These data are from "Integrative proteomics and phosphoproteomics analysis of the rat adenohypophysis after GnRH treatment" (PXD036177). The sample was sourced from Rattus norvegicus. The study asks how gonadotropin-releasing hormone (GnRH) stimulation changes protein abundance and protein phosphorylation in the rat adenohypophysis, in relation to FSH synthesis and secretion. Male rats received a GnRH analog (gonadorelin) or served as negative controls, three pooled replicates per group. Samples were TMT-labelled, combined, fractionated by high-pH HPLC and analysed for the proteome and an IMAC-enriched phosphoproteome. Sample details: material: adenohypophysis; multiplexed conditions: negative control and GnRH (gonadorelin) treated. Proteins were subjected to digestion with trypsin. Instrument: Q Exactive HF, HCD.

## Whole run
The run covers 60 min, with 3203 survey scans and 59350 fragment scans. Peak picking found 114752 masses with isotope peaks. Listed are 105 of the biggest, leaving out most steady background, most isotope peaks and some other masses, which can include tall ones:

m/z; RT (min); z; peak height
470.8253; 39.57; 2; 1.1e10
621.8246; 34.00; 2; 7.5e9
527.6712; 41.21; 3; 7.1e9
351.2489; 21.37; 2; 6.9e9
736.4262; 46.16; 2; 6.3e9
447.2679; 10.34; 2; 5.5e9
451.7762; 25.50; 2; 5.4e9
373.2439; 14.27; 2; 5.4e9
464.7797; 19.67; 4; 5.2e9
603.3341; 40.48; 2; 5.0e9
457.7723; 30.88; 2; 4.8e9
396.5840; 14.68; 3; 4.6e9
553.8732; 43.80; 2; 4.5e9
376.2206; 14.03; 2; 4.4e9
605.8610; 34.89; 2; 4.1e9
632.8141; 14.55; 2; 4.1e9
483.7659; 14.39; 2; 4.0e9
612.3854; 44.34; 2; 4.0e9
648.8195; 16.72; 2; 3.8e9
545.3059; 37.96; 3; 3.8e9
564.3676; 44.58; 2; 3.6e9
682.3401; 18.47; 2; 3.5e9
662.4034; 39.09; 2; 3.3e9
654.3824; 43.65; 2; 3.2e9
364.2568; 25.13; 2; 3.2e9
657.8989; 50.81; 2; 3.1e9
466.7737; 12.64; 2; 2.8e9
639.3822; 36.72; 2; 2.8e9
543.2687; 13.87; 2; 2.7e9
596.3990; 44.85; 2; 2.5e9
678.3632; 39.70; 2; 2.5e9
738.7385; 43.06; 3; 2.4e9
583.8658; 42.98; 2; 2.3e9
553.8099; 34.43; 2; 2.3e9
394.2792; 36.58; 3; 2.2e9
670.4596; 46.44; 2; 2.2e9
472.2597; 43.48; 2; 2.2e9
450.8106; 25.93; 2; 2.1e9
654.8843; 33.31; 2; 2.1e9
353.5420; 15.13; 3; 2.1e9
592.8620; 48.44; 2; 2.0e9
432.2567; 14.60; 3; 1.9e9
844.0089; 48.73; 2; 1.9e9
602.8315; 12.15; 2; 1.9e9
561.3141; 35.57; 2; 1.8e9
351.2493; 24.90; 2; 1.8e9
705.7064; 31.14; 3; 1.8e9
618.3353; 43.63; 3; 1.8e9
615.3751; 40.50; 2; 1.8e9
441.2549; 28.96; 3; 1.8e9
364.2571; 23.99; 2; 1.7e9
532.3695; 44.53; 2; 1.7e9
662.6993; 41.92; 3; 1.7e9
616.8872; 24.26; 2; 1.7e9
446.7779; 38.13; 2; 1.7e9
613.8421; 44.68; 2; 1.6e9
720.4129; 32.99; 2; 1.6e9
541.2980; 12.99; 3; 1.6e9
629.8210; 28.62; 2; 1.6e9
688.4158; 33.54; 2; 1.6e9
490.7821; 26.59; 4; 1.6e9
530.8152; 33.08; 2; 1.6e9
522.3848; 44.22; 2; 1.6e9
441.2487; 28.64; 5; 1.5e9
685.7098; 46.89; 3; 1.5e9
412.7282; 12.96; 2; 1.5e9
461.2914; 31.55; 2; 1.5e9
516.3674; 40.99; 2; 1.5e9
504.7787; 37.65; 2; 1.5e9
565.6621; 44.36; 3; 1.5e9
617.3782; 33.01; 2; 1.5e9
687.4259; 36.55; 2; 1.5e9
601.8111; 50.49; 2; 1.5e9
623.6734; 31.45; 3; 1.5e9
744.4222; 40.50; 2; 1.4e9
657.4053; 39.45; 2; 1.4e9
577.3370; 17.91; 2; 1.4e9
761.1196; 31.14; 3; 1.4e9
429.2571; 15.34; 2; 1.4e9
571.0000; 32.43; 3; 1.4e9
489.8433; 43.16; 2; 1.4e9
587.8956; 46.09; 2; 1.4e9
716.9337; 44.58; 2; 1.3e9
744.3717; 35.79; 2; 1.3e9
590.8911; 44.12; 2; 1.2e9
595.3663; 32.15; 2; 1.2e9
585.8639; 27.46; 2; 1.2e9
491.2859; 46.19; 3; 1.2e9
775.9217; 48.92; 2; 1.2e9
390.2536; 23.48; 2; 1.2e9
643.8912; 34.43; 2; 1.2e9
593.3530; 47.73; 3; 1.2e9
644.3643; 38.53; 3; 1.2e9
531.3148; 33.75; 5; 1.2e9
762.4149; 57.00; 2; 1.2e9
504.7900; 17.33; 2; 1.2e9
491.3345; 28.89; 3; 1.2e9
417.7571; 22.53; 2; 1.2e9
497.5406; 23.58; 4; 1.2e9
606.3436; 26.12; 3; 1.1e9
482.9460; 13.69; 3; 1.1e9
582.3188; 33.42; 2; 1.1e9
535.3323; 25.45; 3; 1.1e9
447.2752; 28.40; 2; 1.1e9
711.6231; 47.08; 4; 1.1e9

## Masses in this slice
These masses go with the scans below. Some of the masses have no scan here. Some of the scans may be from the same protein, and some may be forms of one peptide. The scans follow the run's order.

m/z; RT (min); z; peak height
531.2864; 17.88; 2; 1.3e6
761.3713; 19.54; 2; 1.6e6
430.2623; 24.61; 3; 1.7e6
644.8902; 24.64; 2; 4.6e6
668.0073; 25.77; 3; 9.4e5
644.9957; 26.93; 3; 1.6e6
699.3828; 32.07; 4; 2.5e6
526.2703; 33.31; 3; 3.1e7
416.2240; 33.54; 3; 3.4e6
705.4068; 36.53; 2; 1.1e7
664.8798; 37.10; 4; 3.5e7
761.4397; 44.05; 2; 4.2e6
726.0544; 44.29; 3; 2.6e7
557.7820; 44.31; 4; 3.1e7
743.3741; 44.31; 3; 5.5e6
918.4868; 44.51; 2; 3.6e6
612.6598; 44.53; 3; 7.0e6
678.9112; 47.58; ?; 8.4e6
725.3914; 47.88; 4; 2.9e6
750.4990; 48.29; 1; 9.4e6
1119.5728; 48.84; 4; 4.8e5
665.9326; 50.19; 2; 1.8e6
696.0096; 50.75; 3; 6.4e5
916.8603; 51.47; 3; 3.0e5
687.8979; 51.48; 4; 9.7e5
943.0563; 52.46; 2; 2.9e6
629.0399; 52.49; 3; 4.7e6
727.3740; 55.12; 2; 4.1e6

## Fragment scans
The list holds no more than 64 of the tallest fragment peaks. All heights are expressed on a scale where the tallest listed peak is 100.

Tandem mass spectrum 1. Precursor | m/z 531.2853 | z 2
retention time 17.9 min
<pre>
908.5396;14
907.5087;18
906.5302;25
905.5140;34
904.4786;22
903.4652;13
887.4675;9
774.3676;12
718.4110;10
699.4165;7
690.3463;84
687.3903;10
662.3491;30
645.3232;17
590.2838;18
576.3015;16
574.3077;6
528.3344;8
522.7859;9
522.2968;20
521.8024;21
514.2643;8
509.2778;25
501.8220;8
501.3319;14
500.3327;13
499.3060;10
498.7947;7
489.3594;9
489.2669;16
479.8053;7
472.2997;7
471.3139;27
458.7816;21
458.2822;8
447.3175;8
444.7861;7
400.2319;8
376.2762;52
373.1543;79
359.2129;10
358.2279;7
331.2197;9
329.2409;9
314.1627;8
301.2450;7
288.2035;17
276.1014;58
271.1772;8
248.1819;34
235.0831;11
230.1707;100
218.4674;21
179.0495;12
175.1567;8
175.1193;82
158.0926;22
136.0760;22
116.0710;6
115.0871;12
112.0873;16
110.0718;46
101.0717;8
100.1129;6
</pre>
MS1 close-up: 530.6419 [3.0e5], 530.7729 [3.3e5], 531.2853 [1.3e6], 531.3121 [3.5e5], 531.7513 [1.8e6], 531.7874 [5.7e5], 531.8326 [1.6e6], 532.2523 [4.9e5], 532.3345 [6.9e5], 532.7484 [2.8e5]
Ion assignments:
y1 +R: 175.12
y2 +L: 288.20
b1 +[+229.1629]-E: 359.21
b3 +C[+57.0215]A: 590.28
b5 +PS: 774.37
y1-17: 158.09
y2-17: 271.18
a1: 331.22
imm. R-17: 112.09
tag ion: 230.17
Best hit: [+229.1629]-EC[+57.0215]APSLR - fairly confident
Source protein: RING-type E3 ubiquitin transferase (Birc3, A0A0G2JTI9)

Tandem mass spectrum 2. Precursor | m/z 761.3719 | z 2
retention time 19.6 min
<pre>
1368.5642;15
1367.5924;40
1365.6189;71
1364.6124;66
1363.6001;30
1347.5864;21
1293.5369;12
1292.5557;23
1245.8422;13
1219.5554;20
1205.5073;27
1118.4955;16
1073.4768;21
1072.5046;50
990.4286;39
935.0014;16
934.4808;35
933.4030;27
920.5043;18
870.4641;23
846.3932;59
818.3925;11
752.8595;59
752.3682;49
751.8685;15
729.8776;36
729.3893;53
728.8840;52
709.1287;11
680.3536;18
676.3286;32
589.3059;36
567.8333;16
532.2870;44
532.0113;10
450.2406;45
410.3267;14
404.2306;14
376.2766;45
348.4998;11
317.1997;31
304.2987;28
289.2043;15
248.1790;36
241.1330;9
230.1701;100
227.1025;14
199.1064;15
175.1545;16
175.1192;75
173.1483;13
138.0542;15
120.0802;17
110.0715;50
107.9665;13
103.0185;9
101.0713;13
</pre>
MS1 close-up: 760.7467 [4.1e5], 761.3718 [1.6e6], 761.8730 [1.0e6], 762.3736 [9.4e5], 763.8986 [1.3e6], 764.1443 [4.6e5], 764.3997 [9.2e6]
Ion assignments:
y1 +R: 175.12
y3 +FQ: 450.24
y5 +PE: 676.33
y7 +PC[+57.0215]: 933.40
y8 +G: 990.43
y9 +Q: 1118.50
y10 +S: 1205.51
b1 +[+229.1629]-S: 317.20
b2 +S: 404.23
b3 +Q: 532.29
b4 +G: 589.31
b6 +PC[+57.0215]: 846.39
b8 +PE: 1072.50
b9 +F: 1219.56
b10 +Q: 1347.59
a1: 289.20
a6: 818.39
precursor-18^2+: 752.37
precursor-17^2+: 752.86
imm. Q: 101.07
imm. F: 120.08
tag ion: 230.17
Best hit: [+229.1629]-SSQGPC[+57.0215]PEFQR - confident
Source protein: Crystallin beta-gamma domain containing 3 (Crybg3, M0RDY6)

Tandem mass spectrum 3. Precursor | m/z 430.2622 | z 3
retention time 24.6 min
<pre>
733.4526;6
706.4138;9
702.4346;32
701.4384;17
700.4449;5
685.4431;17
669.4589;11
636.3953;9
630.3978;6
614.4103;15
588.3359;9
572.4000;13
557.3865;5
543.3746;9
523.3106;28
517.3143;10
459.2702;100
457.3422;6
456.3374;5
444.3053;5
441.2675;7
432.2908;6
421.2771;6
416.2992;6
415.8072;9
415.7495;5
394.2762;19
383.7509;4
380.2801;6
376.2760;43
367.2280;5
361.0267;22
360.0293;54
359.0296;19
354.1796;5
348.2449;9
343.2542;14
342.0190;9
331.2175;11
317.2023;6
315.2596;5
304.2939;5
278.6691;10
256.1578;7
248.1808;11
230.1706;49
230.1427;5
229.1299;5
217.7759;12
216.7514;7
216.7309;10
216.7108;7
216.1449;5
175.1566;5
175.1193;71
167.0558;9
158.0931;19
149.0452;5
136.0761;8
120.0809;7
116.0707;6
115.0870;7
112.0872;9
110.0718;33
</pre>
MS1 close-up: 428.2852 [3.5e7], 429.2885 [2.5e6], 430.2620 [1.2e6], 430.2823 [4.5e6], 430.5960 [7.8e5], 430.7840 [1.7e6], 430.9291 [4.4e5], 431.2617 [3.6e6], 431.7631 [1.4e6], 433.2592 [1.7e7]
Ion assignments:
y1 +K[+229.1629]: 376.28
y2 +M[+15.9949]: 523.31
y3 +L: 636.40
y4 +P: 733.45
y4^2+: 367.23
y5^2+ +P: 415.75
b1 +[+229.1629]-T: 331.22
y3-64: 572.40
b2-18: 441.27
tag ion: 230.17
Best hit: [+229.1629]-TQPPLM[+15.9949]K[+229.1629] - confident
Source protein: Actin related protein 10 (Actr10, A0A8I6A8R4)

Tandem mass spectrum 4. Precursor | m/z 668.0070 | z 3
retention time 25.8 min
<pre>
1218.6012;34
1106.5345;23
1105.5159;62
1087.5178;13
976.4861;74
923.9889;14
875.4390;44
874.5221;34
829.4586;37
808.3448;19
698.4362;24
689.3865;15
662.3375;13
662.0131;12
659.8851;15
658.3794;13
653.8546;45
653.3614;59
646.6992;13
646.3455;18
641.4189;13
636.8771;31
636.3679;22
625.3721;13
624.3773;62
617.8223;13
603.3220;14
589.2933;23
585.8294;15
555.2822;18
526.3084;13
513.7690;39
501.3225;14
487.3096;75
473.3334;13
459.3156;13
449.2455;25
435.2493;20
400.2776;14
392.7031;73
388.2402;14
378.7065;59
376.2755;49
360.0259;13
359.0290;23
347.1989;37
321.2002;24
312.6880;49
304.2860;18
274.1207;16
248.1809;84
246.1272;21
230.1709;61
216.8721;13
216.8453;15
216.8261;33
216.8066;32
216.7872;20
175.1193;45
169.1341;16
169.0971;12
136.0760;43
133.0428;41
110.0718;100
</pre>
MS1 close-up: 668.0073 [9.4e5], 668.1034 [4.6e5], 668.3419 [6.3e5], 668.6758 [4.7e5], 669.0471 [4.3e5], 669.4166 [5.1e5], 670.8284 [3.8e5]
Ion assignments:
y1 +R: 175.12
y4 +THI: 526.31
y7 +GEY: 875.44
y8 +T: 976.49
b2 +[+229.1629]-AS: 388.24
b3 +V: 487.31
b4^2+ +H: 312.69
b5^2+ +C[+57.0215]: 392.70
b6^2+ +L: 449.25
b7^2+ +E: 513.77
y9-18: 1087.52
b8-18^2+: 555.28
a3: 459.32
precursor-17^3+: 662.34
C[+57.0215]L-28 internal: 246.13
C[+57.0215]L internal: 274.12
imm. H: 110.07
imm. C(cam): 133.04
imm. Y: 136.08
tag ion: 230.17
Best hit: [+229.1629]-ASVHC[+57.0215]LETGEYTHIR - confident
Source protein: THO complex subunit 2 (Thoc2, A0A0G2K8V3)

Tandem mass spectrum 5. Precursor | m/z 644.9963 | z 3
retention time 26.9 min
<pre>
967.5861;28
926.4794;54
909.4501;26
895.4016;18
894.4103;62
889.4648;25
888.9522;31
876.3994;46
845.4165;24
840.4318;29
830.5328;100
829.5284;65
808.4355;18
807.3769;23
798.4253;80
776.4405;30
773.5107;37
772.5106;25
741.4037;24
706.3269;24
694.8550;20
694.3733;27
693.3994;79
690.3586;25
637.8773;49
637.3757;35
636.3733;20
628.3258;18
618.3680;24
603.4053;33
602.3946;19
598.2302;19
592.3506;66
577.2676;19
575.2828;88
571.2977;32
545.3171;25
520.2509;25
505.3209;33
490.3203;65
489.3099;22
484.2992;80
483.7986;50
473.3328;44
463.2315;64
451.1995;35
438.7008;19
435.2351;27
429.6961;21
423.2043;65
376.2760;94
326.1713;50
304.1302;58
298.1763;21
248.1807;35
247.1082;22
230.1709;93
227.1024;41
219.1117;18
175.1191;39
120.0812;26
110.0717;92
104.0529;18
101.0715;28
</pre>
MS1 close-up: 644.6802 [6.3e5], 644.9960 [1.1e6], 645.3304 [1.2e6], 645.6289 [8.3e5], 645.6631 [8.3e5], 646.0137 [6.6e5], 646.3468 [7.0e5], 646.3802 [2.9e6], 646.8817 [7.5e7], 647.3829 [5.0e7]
Ion assignments:
y1 +R: 175.12
y5: 571.30
y7 +GL: 741.40
y8 +G: 798.43
y9 +Q: 926.48
b3 +[+229.1629]-ETD: 575.28
b4 +M: 706.33
b5 +T: 807.38
b6 +S: 894.41
y9-17: 909.45
b6-18: 876.40
imm. Q: 101.07
imm. M: 104.05
imm. H: 110.07
tag ion: 230.17
Best hit: [+229.1629]-ETDMTSIQGGLGTHTR - confident
Source protein: Crystallin beta-gamma domain containing 3 (Crybg3, M0RDY6)

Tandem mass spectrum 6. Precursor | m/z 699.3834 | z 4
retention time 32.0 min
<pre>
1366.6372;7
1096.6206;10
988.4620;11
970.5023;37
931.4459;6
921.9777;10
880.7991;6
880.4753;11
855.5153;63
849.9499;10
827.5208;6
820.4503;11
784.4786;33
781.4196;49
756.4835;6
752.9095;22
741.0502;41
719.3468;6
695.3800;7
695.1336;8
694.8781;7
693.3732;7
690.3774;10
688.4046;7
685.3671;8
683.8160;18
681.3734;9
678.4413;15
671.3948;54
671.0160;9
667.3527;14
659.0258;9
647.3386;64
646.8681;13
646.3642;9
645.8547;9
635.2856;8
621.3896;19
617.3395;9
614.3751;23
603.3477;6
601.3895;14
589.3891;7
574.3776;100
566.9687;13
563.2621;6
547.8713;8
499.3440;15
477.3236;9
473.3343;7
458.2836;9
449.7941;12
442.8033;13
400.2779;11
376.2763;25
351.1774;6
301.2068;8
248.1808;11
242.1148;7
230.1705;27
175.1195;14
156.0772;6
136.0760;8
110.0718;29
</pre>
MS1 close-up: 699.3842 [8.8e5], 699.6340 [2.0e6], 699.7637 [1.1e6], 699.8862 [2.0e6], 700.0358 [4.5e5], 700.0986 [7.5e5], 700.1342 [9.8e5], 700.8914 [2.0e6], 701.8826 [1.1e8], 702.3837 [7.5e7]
Ion assignments:
y1 +K[+229.1629]: 376.28
y2 +T: 477.32
y3 +P: 574.38
y5 +MD: 820.45
y7^2+ +K[+229.1629]D: 646.87
y9^2+ +PD: 752.91
y10^2+ +G: 781.42
y11^2+ +H: 849.95
y11^3+: 566.97
y13^2+ +GS: 921.98
y14^2+ +P: 970.50
y14^3+: 647.34
y15^3+ +A: 671.02
b1 +[+229.1629]-A: 301.21
b2 +V: 400.28
b3 +V: 499.34
b4 +N[+0.9840]: 614.38
b5 +G: 671.39
b6 +L: 784.48
b7 +A: 855.52
b10 +PGS: 1096.62
b11^2+ +H: 617.34
b12^2+ +G: 645.85
b16^3+: 659.03
b18^3+ +MD: 741.05
y8-18^2+: 695.38
a6: 756.48
a7: 827.52
precursor-18^4+: 694.88
PGS internal: 242.11
PDK[+229.1629]DMD internal: 931.45
imm. H: 110.07
tag ion: 230.17
precursor-18^4+ M+1: 695.13
Best hit: [+229.1629]-AVVN[+0.9840]GLAPGSHGPDK[+229.1629]DMDPTK[+229.1629] - confident
Source protein: RCG57450 (rCG_57450, A6JH59)

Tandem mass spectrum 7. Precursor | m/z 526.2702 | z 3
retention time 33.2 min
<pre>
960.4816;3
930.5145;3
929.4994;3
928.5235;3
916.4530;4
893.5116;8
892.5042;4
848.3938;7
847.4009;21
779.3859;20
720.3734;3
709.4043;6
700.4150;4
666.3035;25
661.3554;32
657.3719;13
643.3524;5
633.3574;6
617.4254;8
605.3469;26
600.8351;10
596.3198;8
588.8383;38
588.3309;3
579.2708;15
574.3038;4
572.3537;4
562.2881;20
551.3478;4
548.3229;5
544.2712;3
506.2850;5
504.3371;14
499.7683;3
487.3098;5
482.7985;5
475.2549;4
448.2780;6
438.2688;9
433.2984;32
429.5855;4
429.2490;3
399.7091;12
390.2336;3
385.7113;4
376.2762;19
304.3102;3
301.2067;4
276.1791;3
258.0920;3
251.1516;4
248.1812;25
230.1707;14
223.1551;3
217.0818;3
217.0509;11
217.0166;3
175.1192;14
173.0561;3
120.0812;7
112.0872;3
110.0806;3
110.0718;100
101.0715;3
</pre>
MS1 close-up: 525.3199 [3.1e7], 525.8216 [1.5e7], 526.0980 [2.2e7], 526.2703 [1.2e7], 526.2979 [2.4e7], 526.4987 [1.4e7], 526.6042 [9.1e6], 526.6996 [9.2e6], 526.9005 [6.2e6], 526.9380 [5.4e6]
Ion assignments:
y1 +R: 175.12
y4 +PC[+57.0215]F: 579.27
y5 +S: 666.30
y6 +L: 779.39
y7 +H: 916.45
b2 +[+229.1629]-NM: 475.25
b3 +S: 562.29
b4 +V: 661.36
b5^2+ +H: 399.71
b7^2+ +LS: 499.77
b3-18: 544.27
a4: 633.36
HL-28 internal: 223.16
HL internal: 251.15
PC[+57.0215] internal: 258.09
imm. H: 110.07
imm. R-17: 112.09
imm. F: 120.08
tag ion: 230.17
Best hit: [+229.1629]-NMSVHLSPC[+57.0215]FR - confident
Source protein: Small ribosomal subunit protein uS17 (Rps11, P62282)
Probably mixed in: [+229.1629]-AHLVEVQGLQVR (3+, m/z 526.65): b2 438.27, b3 551.35, y5 572.35, y6 700.42, y8 928.52

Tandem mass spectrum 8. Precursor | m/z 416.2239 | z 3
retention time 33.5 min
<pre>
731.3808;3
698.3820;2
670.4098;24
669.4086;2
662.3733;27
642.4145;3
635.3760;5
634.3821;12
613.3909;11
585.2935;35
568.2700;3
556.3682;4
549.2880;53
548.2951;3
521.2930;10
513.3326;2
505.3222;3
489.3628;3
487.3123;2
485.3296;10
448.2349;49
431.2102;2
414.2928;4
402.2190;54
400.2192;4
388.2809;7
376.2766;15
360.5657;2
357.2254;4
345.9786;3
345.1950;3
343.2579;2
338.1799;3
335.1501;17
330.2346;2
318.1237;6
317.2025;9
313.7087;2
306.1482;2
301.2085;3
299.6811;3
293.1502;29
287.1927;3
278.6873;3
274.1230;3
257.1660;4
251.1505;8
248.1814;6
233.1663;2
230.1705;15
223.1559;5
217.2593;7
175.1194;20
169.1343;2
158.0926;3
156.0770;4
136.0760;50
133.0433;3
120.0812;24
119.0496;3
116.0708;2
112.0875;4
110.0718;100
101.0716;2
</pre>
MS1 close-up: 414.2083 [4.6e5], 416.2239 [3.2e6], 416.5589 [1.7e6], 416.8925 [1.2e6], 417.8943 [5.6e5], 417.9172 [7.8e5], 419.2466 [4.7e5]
Ion assignments:
y1 +R: 175.12
y2 +C[+57.0215]: 335.15
y3 +L: 448.23
y4 +H: 585.29
y4^2+: 293.15
y5 +L: 698.38
b1 +[+229.1629]-G: 287.19
b2 +D: 402.22
b3 +F: 549.29
b4 +L: 662.37
b5^2+ +H: 400.22
y1-17: 158.09
y2-17: 318.12
y3-17: 431.21
y4-17: 568.27
a3: 521.29
a4: 634.38
LH-28 internal: 223.16
LH internal: 251.15
LC[+57.0215] internal: 274.12
imm. H: 110.07
imm. R-17: 112.09
imm. F: 120.08
imm. C(cam): 133.04
tag ion: 230.17
Best hit: [+229.1629]-GDFLHLC[+57.0215]R - confident
Source protein: THO complex subunit 2 (Thoc2, A0A0G2K8V3)

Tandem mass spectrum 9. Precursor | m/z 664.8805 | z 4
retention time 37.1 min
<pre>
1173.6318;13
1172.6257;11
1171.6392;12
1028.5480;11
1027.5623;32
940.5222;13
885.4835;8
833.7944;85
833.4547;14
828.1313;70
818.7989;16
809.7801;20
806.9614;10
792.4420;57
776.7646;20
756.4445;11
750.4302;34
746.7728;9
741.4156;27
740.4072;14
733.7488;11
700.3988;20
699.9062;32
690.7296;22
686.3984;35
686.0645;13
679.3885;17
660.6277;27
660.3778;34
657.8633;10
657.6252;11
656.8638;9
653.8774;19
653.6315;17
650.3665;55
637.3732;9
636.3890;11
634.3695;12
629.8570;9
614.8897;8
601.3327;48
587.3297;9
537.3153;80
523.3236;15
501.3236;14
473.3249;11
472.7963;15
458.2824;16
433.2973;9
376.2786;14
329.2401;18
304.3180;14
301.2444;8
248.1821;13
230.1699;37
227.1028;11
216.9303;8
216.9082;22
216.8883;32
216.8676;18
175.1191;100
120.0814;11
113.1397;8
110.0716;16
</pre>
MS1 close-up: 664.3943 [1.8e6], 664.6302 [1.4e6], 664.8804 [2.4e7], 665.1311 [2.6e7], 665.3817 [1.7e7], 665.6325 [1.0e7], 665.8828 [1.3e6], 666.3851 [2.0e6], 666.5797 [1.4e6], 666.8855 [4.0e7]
Ion assignments:
y1 +R: 175.12
y5: 601.33
y11^2+: 629.86
y12^2+ +V: 679.39
y14^2+ +PE: 792.44
y16^3+ +K[+229.1629]E: 690.73
y17^3+ +E: 733.75
y18^3+ +E: 776.76
b1 +[+229.1629]-V: 329.24
b2 +E: 458.28
b3 +E: 587.33
b4^2+ +K[+229.1629]: 472.80
b5^2+ +E: 537.32
b7^2+ +PE: 650.37
b8^2+ +V: 699.91
b9^2+ +T: 750.43
b10^2+ +I: 806.96
b14^3+: 686.06
b18^3+: 828.13
y6-17: 740.41
y8-17: 940.52
y9-17: 1027.56
b9-18^2+: 741.42
b12-17^2+: 885.48
a1: 301.24
precursor-18^4+: 660.38
precursor-17^4+: 660.63
EP internal: 227.10
tag ion: 230.17
Best hit: [+229.1629]-VEEK[+229.1629]EPEVTISSIRPISER - confident
Source protein: ADP-ribosylation factor GTPase-activating protein 2 (Arfgap2, Q3MID3)

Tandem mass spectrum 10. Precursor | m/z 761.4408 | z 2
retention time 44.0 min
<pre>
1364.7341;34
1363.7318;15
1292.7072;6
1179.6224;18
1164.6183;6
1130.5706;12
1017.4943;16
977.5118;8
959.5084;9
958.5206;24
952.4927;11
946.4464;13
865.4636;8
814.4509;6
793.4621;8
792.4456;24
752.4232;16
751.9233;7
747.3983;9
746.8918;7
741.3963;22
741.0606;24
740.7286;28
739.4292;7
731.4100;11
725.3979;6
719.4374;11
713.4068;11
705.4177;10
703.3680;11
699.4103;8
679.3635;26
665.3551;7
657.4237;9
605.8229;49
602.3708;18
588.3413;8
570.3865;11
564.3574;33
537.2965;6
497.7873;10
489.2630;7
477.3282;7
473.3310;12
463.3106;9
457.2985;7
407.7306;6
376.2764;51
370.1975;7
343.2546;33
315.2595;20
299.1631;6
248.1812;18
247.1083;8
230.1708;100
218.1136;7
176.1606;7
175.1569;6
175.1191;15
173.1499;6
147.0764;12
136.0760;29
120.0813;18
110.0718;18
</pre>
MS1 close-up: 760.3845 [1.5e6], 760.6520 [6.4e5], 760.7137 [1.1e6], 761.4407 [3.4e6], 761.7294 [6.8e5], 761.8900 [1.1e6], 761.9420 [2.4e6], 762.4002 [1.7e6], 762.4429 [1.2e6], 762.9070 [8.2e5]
Ion assignments: none made
Best hit: unknown

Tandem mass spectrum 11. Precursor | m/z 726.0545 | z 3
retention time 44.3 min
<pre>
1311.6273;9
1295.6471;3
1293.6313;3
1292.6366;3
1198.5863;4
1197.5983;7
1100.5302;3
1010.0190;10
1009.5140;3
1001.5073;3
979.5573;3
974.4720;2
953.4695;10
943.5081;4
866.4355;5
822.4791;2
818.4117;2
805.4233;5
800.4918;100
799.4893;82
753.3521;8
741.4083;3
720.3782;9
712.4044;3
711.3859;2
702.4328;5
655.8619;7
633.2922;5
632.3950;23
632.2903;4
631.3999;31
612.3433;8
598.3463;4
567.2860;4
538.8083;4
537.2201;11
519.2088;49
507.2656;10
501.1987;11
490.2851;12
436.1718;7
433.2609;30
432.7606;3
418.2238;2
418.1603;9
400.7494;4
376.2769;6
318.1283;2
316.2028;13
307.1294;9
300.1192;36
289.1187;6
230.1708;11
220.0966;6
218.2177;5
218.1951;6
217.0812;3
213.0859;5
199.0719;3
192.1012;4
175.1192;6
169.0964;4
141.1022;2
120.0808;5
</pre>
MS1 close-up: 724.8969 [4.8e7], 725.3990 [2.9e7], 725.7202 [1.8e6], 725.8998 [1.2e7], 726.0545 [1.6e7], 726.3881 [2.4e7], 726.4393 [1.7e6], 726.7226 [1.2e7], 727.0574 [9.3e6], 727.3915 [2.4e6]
Ion assignments:
y1 +R: 175.12
y5: 567.29
y7 +GE: 753.35
y8 +L: 866.44
y9 +S: 953.47
y10 +F: 1100.53
y11 +P: 1197.60
y12 +N: 1311.63
b3^2+ +[+229.1629]-YK[+229.1629]D: 433.26
b4 +N: 979.56
b4^2+: 490.29
b5^2+ +P: 538.81
b6^2+ +F: 612.34
b7^2+ +S: 655.86
b8^2+ +L: 712.40
b10^2+ +GE: 805.42
b14^2+: 1001.51
y12-18: 1293.63
precursor-17^3+: 720.38
imm. F: 120.08
tag ion: 230.17
Best hit: [+229.1629]-YK[+229.1629]DNPFSLGETFGSR - confident
Source protein: ADP-ribosylation factor GTPase-activating protein 2 (Arfgap2, Q3MID3)

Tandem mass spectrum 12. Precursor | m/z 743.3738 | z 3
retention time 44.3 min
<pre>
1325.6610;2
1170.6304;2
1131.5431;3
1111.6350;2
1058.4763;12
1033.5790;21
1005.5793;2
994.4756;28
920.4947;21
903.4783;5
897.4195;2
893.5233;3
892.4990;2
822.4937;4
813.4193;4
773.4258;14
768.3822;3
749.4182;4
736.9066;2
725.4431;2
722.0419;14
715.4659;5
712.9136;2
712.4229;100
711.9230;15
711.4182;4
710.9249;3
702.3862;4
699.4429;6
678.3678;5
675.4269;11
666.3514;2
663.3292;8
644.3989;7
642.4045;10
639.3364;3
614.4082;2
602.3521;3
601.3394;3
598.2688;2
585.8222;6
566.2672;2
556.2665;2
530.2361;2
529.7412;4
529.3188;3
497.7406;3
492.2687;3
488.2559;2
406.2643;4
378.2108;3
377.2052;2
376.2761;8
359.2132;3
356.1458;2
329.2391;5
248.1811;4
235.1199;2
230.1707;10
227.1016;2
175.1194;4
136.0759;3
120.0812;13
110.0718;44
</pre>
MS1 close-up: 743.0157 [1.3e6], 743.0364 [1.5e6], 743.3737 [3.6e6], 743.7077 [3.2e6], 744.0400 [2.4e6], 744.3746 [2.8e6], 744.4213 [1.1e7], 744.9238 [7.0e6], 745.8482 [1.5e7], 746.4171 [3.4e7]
Ion assignments:
y1 +R: 175.12
y4 +PHM[+15.9949]: 556.27
y8: 1058.48
y8^2+: 529.74
y9^2+ +H: 598.27
b1 +[+229.1629]-E: 359.21
b2 +E: 488.26
b3 +L: 601.34
b4 +T: 702.39
b5 +A: 773.43
b6 +F: 920.49
b7 +L: 1033.58
b8 +H: 1170.63
b8^2+: 585.82
y4-64: 492.27
y5-64: 639.34
y6-64: 768.38
y7-64: 897.42
y8-64: 994.48
y8-64^2+: 497.74
y9-64^2+: 566.27
a6: 892.50
a7: 1005.58
precursor-64^3+: 722.04
PEE internal: 356.15
imm. H: 110.07
imm. F: 120.08
tag ion: 230.17
Best hit: [+229.1629]-EELTAFLHPEEFPHM[+15.9949]R - confident
Source protein: Reticulocalbin-3 (Rcn3, I6L9G5)

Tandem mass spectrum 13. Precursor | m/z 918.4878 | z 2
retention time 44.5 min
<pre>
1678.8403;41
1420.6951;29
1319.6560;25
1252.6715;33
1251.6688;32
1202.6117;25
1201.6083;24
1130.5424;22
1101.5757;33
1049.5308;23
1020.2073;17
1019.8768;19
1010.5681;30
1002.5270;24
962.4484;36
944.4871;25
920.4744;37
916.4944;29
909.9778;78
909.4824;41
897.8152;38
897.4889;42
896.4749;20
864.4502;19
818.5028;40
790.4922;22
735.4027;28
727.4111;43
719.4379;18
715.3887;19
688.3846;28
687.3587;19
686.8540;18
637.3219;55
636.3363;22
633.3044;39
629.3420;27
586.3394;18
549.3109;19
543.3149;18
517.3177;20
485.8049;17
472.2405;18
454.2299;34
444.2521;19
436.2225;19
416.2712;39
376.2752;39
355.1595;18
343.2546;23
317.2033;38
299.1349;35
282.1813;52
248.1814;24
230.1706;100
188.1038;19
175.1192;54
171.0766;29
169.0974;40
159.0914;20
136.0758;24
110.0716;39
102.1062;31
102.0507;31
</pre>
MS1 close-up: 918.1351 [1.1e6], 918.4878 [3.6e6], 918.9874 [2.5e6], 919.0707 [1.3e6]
Ion assignments:
y1 +R: 175.12
y4 +FLN: 549.31
y5 +W: 735.40
y7 +GQ: 920.47
y8 +E: 1049.53
y11 +GNV: 1319.66
y12 +T: 1420.70
b1 +[+229.1629]-S: 317.20
b2 +V: 416.27
b3 +T: 517.32
b5 +GN: 688.38
b7 +VE: 916.49
b9 +GQ: 1101.58
precursor-18^2+: 909.48
precursor-17^2+: 909.98
imm. W: 159.09
tag ion: 230.17
Best hit: [+229.1629]-SVTGNVEGQWFLNR - confident
Source protein: Cathepsin F (Ctsf, Q499S6)

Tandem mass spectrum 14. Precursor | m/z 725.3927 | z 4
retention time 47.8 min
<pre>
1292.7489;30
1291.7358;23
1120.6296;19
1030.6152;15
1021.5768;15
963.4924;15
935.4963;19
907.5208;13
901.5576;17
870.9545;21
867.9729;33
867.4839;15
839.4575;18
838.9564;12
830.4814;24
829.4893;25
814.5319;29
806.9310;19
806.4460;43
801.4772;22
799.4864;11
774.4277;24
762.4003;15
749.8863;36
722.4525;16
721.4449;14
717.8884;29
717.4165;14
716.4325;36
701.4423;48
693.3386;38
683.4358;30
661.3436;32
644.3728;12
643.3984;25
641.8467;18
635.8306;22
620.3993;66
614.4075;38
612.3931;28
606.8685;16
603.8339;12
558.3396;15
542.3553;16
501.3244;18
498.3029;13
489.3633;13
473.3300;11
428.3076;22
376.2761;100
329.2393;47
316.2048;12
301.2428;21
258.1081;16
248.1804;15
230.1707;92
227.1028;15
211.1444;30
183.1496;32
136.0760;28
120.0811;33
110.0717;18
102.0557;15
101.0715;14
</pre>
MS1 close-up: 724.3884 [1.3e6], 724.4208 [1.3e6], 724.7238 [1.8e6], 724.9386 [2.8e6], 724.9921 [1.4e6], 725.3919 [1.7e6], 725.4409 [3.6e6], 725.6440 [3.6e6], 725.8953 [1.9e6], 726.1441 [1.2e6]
Ion assignments:
y1 +K[+229.1629]: 376.28
y4^2+ +K[+229.1629]M[+15.9949]D: 498.30
y6^2+ +C[+57.0215]D: 635.83
y7^2+ +D: 693.34
y8^2+ +L: 749.89
y10^2+ +EL: 870.95
b3 +[+229.1629]-GTL: 501.32
b4 +L: 614.41
b5 +S: 701.44
b6 +L: 814.53
b7 +S: 901.56
y6-64^2+: 603.83
y7-64^2+: 661.34
y8-64^2+: 717.89
y10-64^2+: 838.96
b5-18: 683.44
a3: 473.33
imm. Q: 101.07
imm. E: 102.06
tag ion: 230.17
y10-64^2+ M+1: 839.46
Best hit: [+229.1629]-GTLLSLSEQELLDC[+57.0215]DK[+229.1629]M[+15.9949]DK[+229.1629] - confident
Source protein: Cathepsin F (Ctsf, Q499S6)

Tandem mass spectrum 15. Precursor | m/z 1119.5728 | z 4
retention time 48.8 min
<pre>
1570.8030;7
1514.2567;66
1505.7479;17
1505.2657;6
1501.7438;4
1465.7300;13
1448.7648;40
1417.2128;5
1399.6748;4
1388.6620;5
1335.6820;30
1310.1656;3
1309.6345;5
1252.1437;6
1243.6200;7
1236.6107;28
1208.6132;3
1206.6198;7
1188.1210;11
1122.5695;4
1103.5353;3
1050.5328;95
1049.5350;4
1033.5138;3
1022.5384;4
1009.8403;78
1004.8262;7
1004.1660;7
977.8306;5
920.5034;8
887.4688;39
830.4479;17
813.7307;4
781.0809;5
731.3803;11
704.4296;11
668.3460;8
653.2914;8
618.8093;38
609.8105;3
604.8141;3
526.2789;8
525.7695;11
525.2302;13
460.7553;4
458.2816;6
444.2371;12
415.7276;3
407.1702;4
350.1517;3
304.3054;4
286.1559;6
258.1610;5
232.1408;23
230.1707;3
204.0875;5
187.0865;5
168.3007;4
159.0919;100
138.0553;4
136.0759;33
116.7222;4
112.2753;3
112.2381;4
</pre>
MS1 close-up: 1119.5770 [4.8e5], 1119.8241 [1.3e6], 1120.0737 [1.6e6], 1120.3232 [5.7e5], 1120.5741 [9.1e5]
Ion assignments:
y2 +GR: 232.14
y4 +K[+229.1629]D: 704.43
y6 +TD: 920.50
y6^2+: 460.76
y8 +SD: 1122.57
y10 +HE: 1388.66
y11 +L: 1501.74
y16^2+: 1033.51
y19^2+ +PLV: 1188.12
y20^2+ +Q: 1252.14
y23^2+ +SQD: 1417.21
y24^2+ +P: 1465.73
y25^2+ +P: 1514.26
y25^3+: 1009.84
y26^2+ +L: 1570.80
b2 +[+229.1629]-LD: 458.28
b5 +GSE: 731.38
b6 +V: 830.45
b7 +G: 887.47
b8 +Y: 1050.53
b9 +W: 1236.61
b10 +V: 1335.68
b11 +L: 1448.76
y20-17^2+: 1243.62
y25-17^2+: 1505.75
a8: 1022.54
a9: 1208.61
WV-28 internal: 258.16
WV internal: 286.16
YW internal: 350.15
GYW internal: 407.17
PPSQD internal: 525.23
PPSQDQ internal: 653.29
imm. Y: 136.08
imm. W: 159.09
tag ion: 230.17
Best hit: [+229.1629]-LDGSEVGYWVLPPSQDQPLVEANHLLHESDTDK[+229.1629]DGR - confident
Source protein: Reticulocalbin-3 (Rcn3, I6L9G5)

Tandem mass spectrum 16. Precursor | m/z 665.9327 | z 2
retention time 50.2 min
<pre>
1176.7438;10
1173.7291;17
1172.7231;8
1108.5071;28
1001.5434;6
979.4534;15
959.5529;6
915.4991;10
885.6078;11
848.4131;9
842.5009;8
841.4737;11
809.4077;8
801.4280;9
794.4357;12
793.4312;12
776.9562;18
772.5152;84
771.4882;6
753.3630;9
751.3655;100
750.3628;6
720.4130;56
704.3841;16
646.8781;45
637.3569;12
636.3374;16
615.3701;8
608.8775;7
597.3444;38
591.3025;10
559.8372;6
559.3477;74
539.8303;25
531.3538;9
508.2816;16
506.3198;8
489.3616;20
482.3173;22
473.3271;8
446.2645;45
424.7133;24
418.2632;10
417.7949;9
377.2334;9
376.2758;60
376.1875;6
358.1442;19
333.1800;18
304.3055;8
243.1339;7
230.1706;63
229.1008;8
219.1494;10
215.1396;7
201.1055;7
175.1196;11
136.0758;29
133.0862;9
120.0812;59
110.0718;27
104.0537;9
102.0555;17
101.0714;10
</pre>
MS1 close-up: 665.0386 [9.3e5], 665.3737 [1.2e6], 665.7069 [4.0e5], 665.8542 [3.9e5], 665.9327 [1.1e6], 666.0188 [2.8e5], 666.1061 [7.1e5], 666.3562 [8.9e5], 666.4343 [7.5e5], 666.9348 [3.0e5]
Ion assignments:
y1 +K[+229.1629]: 376.28
y2 +I: 489.36
y5 +PSV: 772.52
y6 +I: 885.61
b1 +[+229.1629]-C: 333.18
b2 +I: 446.26
b3 +I: 559.35
b6 +PSV: 842.50
a3: 531.35
tag ion: 230.17
Best hit: [+229.1629]-CIIPSVIK[+229.1629] - fairly confident
Source protein: Actin related protein 10 (Actr10, A0A8I6A8R4)

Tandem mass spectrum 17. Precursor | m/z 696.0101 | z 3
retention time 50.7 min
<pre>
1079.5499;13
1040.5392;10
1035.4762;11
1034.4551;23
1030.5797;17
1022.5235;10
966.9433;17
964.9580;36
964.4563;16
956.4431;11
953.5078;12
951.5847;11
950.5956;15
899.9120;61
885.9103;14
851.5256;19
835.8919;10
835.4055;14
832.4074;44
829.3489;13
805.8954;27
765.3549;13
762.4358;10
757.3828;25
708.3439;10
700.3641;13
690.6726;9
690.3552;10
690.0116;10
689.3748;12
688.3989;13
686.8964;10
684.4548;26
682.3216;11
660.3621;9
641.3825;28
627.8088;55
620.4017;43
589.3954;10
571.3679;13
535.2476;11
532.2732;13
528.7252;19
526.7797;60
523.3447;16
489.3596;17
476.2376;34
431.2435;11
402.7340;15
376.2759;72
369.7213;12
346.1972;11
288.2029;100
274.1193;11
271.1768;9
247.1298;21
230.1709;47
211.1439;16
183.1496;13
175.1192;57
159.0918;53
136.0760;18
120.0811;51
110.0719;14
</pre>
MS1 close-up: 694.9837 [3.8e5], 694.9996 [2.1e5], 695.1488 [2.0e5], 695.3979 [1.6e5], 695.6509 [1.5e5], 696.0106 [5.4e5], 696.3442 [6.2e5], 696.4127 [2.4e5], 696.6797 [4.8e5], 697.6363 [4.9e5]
Ion assignments: none made
Best hit: none found

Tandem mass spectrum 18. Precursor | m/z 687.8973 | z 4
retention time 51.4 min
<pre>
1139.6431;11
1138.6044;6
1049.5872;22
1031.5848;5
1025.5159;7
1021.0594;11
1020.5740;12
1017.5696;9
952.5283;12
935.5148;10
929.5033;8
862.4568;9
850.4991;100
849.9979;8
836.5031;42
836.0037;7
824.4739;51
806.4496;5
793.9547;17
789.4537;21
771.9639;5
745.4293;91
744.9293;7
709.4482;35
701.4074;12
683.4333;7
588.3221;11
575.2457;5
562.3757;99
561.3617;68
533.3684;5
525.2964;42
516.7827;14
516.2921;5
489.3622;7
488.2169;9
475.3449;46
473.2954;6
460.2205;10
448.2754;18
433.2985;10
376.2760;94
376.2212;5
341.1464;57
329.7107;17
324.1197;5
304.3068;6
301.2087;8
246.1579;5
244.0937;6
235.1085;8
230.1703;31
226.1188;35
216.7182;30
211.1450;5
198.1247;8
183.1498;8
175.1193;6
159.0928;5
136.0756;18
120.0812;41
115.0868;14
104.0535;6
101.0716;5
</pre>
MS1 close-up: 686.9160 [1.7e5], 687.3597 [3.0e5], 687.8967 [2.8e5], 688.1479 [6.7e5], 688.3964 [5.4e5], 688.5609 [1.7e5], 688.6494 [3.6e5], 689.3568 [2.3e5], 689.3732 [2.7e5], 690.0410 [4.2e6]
Ion assignments:
y1 +K[+229.1629]: 376.28
y2 +V: 475.34
y3 +S: 562.38
y4 +F: 709.45
y5 +D: 824.47
y6 +Q: 952.53
y7 +P: 1049.59
y7^2+: 525.30
b1 +[+229.1629]-A: 301.21
b2 +F: 448.28
b3 +L: 561.36
b5 +PM: 789.45
b7 +LD: 1017.57
b9^2+ +K[+229.1629]D: 745.43
b10^2+ +P: 793.95
b11^2+ +L: 850.50
b14^2+ +PQD: 1020.57
y6-17: 935.51
y7-18: 1031.58
y7-18^2+: 516.29
y7-17^2+: 516.78
a3: 533.37
LP-28 internal: 183.15
PQ-28 internal: 198.12
LP internal: 211.15
PQ internal: 226.12
FS internal: 235.11
QD internal: 244.09
PQD internal: 341.15
DK[+229.1629] internal: 473.30
PQDF internal: 488.22
PQDFS internal: 575.25
DK[+229.1629]D internal: 588.32
K[+229.1629]DPL internal: 683.43
LDK[+229.1629]D internal: 701.41
PMLDK[+229.1629]D internal: 929.50
imm. Q: 101.07
imm. M: 104.05
imm. F: 120.08
tag ion: 230.17
Best hit: [+229.1629]-AFLPMLDK[+229.1629]DPLPQDFSVK[+229.1629] - confident
Source protein: Cathepsin F (Ctsf, Q499S6)

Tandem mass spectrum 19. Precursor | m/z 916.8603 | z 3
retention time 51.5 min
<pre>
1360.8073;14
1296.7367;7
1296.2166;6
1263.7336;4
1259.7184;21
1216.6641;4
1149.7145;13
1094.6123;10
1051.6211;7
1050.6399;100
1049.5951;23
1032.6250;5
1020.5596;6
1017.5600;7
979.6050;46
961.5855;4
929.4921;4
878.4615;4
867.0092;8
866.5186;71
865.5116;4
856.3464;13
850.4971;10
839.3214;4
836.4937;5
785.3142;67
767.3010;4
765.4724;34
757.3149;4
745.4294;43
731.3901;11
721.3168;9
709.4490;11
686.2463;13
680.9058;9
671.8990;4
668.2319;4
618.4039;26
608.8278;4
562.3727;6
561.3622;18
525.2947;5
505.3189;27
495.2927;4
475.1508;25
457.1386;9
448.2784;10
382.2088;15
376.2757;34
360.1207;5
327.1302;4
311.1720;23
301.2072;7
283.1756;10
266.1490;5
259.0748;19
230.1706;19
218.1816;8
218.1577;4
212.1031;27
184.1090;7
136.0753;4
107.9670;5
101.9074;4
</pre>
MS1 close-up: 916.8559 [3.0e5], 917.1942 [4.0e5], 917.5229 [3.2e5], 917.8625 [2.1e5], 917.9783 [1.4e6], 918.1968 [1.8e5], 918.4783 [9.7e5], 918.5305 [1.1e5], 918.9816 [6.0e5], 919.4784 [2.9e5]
The same neutral mass as scan 18, at another charge and at about the same time. The peaks in common include scan 18's b9^2+, b11^2+, b14^2+, y1, y3, y4, y7 and y7^2+.
Ion assignments:
y1 +K[+229.1629]: 376.28
y3 +SV: 562.37
y4 +F: 709.45
y7 +PQD: 1049.60
y7^2+: 525.29
y9 +PL: 1259.72
y11^2+ +K[+229.1629]D: 866.52
y15^2+: 1094.61
b1 +[+229.1629]-A: 301.21
b2 +F: 448.28
b3 +L: 561.36
b7: 1017.56
b9^2+ +K[+229.1629]D: 745.43
b11^2+ +PL: 850.50
b14^2+ +PQD: 1020.56
PMLDK[+229.1629]D internal: 929.49
tag ion: 230.17
Best hit: [+229.1629]-AFLPMLDK[+229.1629]DPLPQDFSVK[+229.1629] - confident
Source protein: Cathepsin F (Ctsf, Q499S6)

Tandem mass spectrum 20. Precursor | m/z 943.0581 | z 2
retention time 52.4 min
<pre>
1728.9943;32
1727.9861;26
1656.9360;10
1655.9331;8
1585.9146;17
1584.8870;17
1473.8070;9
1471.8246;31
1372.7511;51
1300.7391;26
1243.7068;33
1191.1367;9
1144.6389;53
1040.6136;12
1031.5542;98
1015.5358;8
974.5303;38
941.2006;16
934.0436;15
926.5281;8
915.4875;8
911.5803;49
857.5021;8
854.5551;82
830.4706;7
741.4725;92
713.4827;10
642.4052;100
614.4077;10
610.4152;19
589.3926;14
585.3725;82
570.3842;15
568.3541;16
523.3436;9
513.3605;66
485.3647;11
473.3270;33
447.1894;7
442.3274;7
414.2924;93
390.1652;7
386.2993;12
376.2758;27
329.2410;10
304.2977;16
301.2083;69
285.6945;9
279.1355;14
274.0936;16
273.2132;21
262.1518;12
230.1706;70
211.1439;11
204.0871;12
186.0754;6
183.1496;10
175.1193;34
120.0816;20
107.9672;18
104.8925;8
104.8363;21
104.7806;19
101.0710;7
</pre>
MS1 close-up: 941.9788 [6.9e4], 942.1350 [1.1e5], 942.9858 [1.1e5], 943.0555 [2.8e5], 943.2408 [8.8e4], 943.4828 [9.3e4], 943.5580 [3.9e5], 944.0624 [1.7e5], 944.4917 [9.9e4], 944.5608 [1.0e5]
Ion assignments:
y1 +R: 175.12
y2 +S: 262.15
y5 +PLL: 585.37
y8 +PYE: 974.53
y9 +G: 1031.55
y10 +L: 1144.64
y11 +V: 1243.71
y12 +E: 1372.75
y13 +V: 1471.82
b1 +[+229.1629]-A: 301.21
b2 +L: 414.29
b3 +V: 513.36
b4 +E: 642.41
b5 +V: 741.47
b6 +L: 854.56
b7 +G: 911.58
b10 +PYE: 1300.74
a1: 273.21
a2: 386.30
a3: 485.36
a4: 614.41
a5: 713.48
precursor-18^2+: 934.04
PL-28 internal: 183.15
PL internal: 211.14
PYE internal: 390.17
GPYE internal: 447.19
tag ion: 230.17
Best hit: [+229.1629]-ALVEVLGPYEPLLSR - confident
Source protein: Fam134c protein (Retreg3, B2GV94)

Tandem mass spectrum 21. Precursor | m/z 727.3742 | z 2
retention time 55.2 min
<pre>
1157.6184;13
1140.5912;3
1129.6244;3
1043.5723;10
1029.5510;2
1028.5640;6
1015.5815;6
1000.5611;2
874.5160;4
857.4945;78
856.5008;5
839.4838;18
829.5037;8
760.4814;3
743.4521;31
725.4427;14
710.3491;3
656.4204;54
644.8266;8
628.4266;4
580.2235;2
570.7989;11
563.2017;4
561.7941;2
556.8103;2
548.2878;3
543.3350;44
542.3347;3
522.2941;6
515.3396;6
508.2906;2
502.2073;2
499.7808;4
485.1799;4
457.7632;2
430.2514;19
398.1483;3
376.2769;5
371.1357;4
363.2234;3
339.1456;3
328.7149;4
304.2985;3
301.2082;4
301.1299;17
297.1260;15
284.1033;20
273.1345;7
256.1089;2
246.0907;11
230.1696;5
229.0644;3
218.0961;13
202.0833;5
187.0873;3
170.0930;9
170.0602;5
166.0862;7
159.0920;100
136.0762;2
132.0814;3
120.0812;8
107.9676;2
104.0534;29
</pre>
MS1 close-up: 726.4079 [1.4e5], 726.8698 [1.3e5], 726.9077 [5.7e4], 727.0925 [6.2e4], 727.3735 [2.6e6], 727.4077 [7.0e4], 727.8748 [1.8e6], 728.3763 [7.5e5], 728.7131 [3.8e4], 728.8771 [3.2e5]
Ion assignments:
y1 +F: 166.09
y2 +M: 297.13
b1 +[+229.1629]-A: 301.21
b2 +E: 430.25
b3 +I: 543.34
b4 +L: 656.42
b5 +S: 743.45
b6 +N: 857.49
b7 +W: 1043.57
b8 +N: 1157.62
y4-17: 580.22
b5-18: 725.44
b6-18: 839.48
b8-17: 1140.59
a3: 515.34
a4: 628.43
a6: 829.50
a7: 1015.58
a8: 1129.62
SN internal: 202.08
NM-28 internal: 218.10
NM internal: 246.09
NW-28 internal: 273.13
NW internal: 301.13
SNWN internal: 502.21
imm. M: 104.05
imm. F: 120.08
imm. W: 159.09
tag ion: 230.17
Best hit: [+229.1629]-AEILSNWNMF - confident
Source protein: Reticulocalbin-3 (Rcn3, I6L9G5)

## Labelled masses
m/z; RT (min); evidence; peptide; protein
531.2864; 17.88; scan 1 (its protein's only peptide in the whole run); [+229.1629]-EC[+57.0215]APSLR; Birc3 (rests on one peptide)
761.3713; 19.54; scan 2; [+229.1629]-SSQGPC[+57.0215]PEFQR; Crybg3
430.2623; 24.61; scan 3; [+229.1629]-TQPPLM[+15.9949]K[+229.1629]; Actr10
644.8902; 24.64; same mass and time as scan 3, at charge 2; [+229.1629]-TQPPLM[+15.9949]K[+229.1629]; Actr10
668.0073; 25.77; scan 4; [+229.1629]-ASVHC[+57.0215]LETGEYTHIR; Thoc2
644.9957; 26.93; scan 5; [+229.1629]-ETDMTSIQGGLGTHTR; Crybg3
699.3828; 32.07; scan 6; [+229.1629]-AVVN[+0.9840]GLAPGSHGPDK[+229.1629]DMDPTK[+229.1629]; RCG57450 (A6JH59)
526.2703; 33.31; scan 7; [+229.1629]-NMSVHLSPC[+57.0215]FR; Rps11
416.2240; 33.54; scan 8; [+229.1629]-GDFLHLC[+57.0215]R; Thoc2
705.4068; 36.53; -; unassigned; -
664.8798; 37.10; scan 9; [+229.1629]-VEEK[+229.1629]EPEVTISSIRPISER; Arfgap2
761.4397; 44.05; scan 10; unassigned; -
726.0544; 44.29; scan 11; [+229.1629]-YK[+229.1629]DNPFSLGETFGSR; Arfgap2
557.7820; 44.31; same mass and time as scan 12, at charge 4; [+229.1629]-EELTAFLHPEEFPHM[+15.9949]R; Rcn3
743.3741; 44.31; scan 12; [+229.1629]-EELTAFLHPEEFPHM[+15.9949]R; Rcn3
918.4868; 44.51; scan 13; [+229.1629]-SVTGNVEGQWFLNR; Ctsf
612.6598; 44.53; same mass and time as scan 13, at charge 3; [+229.1629]-SVTGNVEGQWFLNR; Ctsf
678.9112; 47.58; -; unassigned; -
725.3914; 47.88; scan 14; [+229.1629]-GTLLSLSEQELLDC[+57.0215]DK[+229.1629]M[+15.9949]DK[+229.1629]; Ctsf
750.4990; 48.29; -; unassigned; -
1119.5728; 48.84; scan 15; [+229.1629]-LDGSEVGYWVLPPSQDQPLVEANHLLHESDTDK[+229.1629]DGR; Rcn3
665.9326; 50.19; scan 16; [+229.1629]-CIIPSVIK[+229.1629]; Actr10
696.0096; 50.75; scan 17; unassigned; -
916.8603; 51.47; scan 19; [+229.1629]-AFLPMLDK[+229.1629]DPLPQDFSVK[+229.1629]; Ctsf
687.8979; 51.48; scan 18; [+229.1629]-AFLPMLDK[+229.1629]DPLPQDFSVK[+229.1629]; Ctsf
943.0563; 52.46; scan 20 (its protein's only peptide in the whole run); [+229.1629]-ALVEVLGPYEPLLSR; Retreg3 (rests on one peptide)
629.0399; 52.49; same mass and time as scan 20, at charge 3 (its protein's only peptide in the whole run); [+229.1629]-ALVEVLGPYEPLLSR; Retreg3 (rests on one peptide)
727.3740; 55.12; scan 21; [+229.1629]-AEILSNWNMF; Rcn3

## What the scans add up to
- Scans 2 and 5: 2 peptides of Crystallin beta-gamma domain containing 3 (Crybg3, M0RDY6). These scans cover residues 380-390 and 1099-1114 of its 2952 residues.
- Scans 3 and 16: 2 peptides of Actin related protein 10 (Actr10, A0A8I6A8R4). These scans cover residues 37-44 and 466-472 of its 479 residues.
- Scans 4 and 8: 2 peptides of THO complex subunit 2 (Thoc2, A0A0G2K8V3). These scans cover residues 22-29 and 1107-1121 of its 1621 residues.
- Scans 9 and 11: 2 peptides of ADP-ribosylation factor GTPase-activating protein 2 (Arfgap2, Q3MID3). These scans cover residues 357-371 and 383-401 of its 520 residues.
- Scans 12, 15 and 21: 3 peptides of Reticulocalbin-3 (Rcn3, I6L9G5). These scans cover residues 186-201, 261-296 and 300-309 of its 328 residues.
- Scans 13, 14, 18 and 19: 3 peptides of Cathepsin F (Ctsf, Q499S6). These scans cover residues 143-160 and 277-309 of its 462 residues.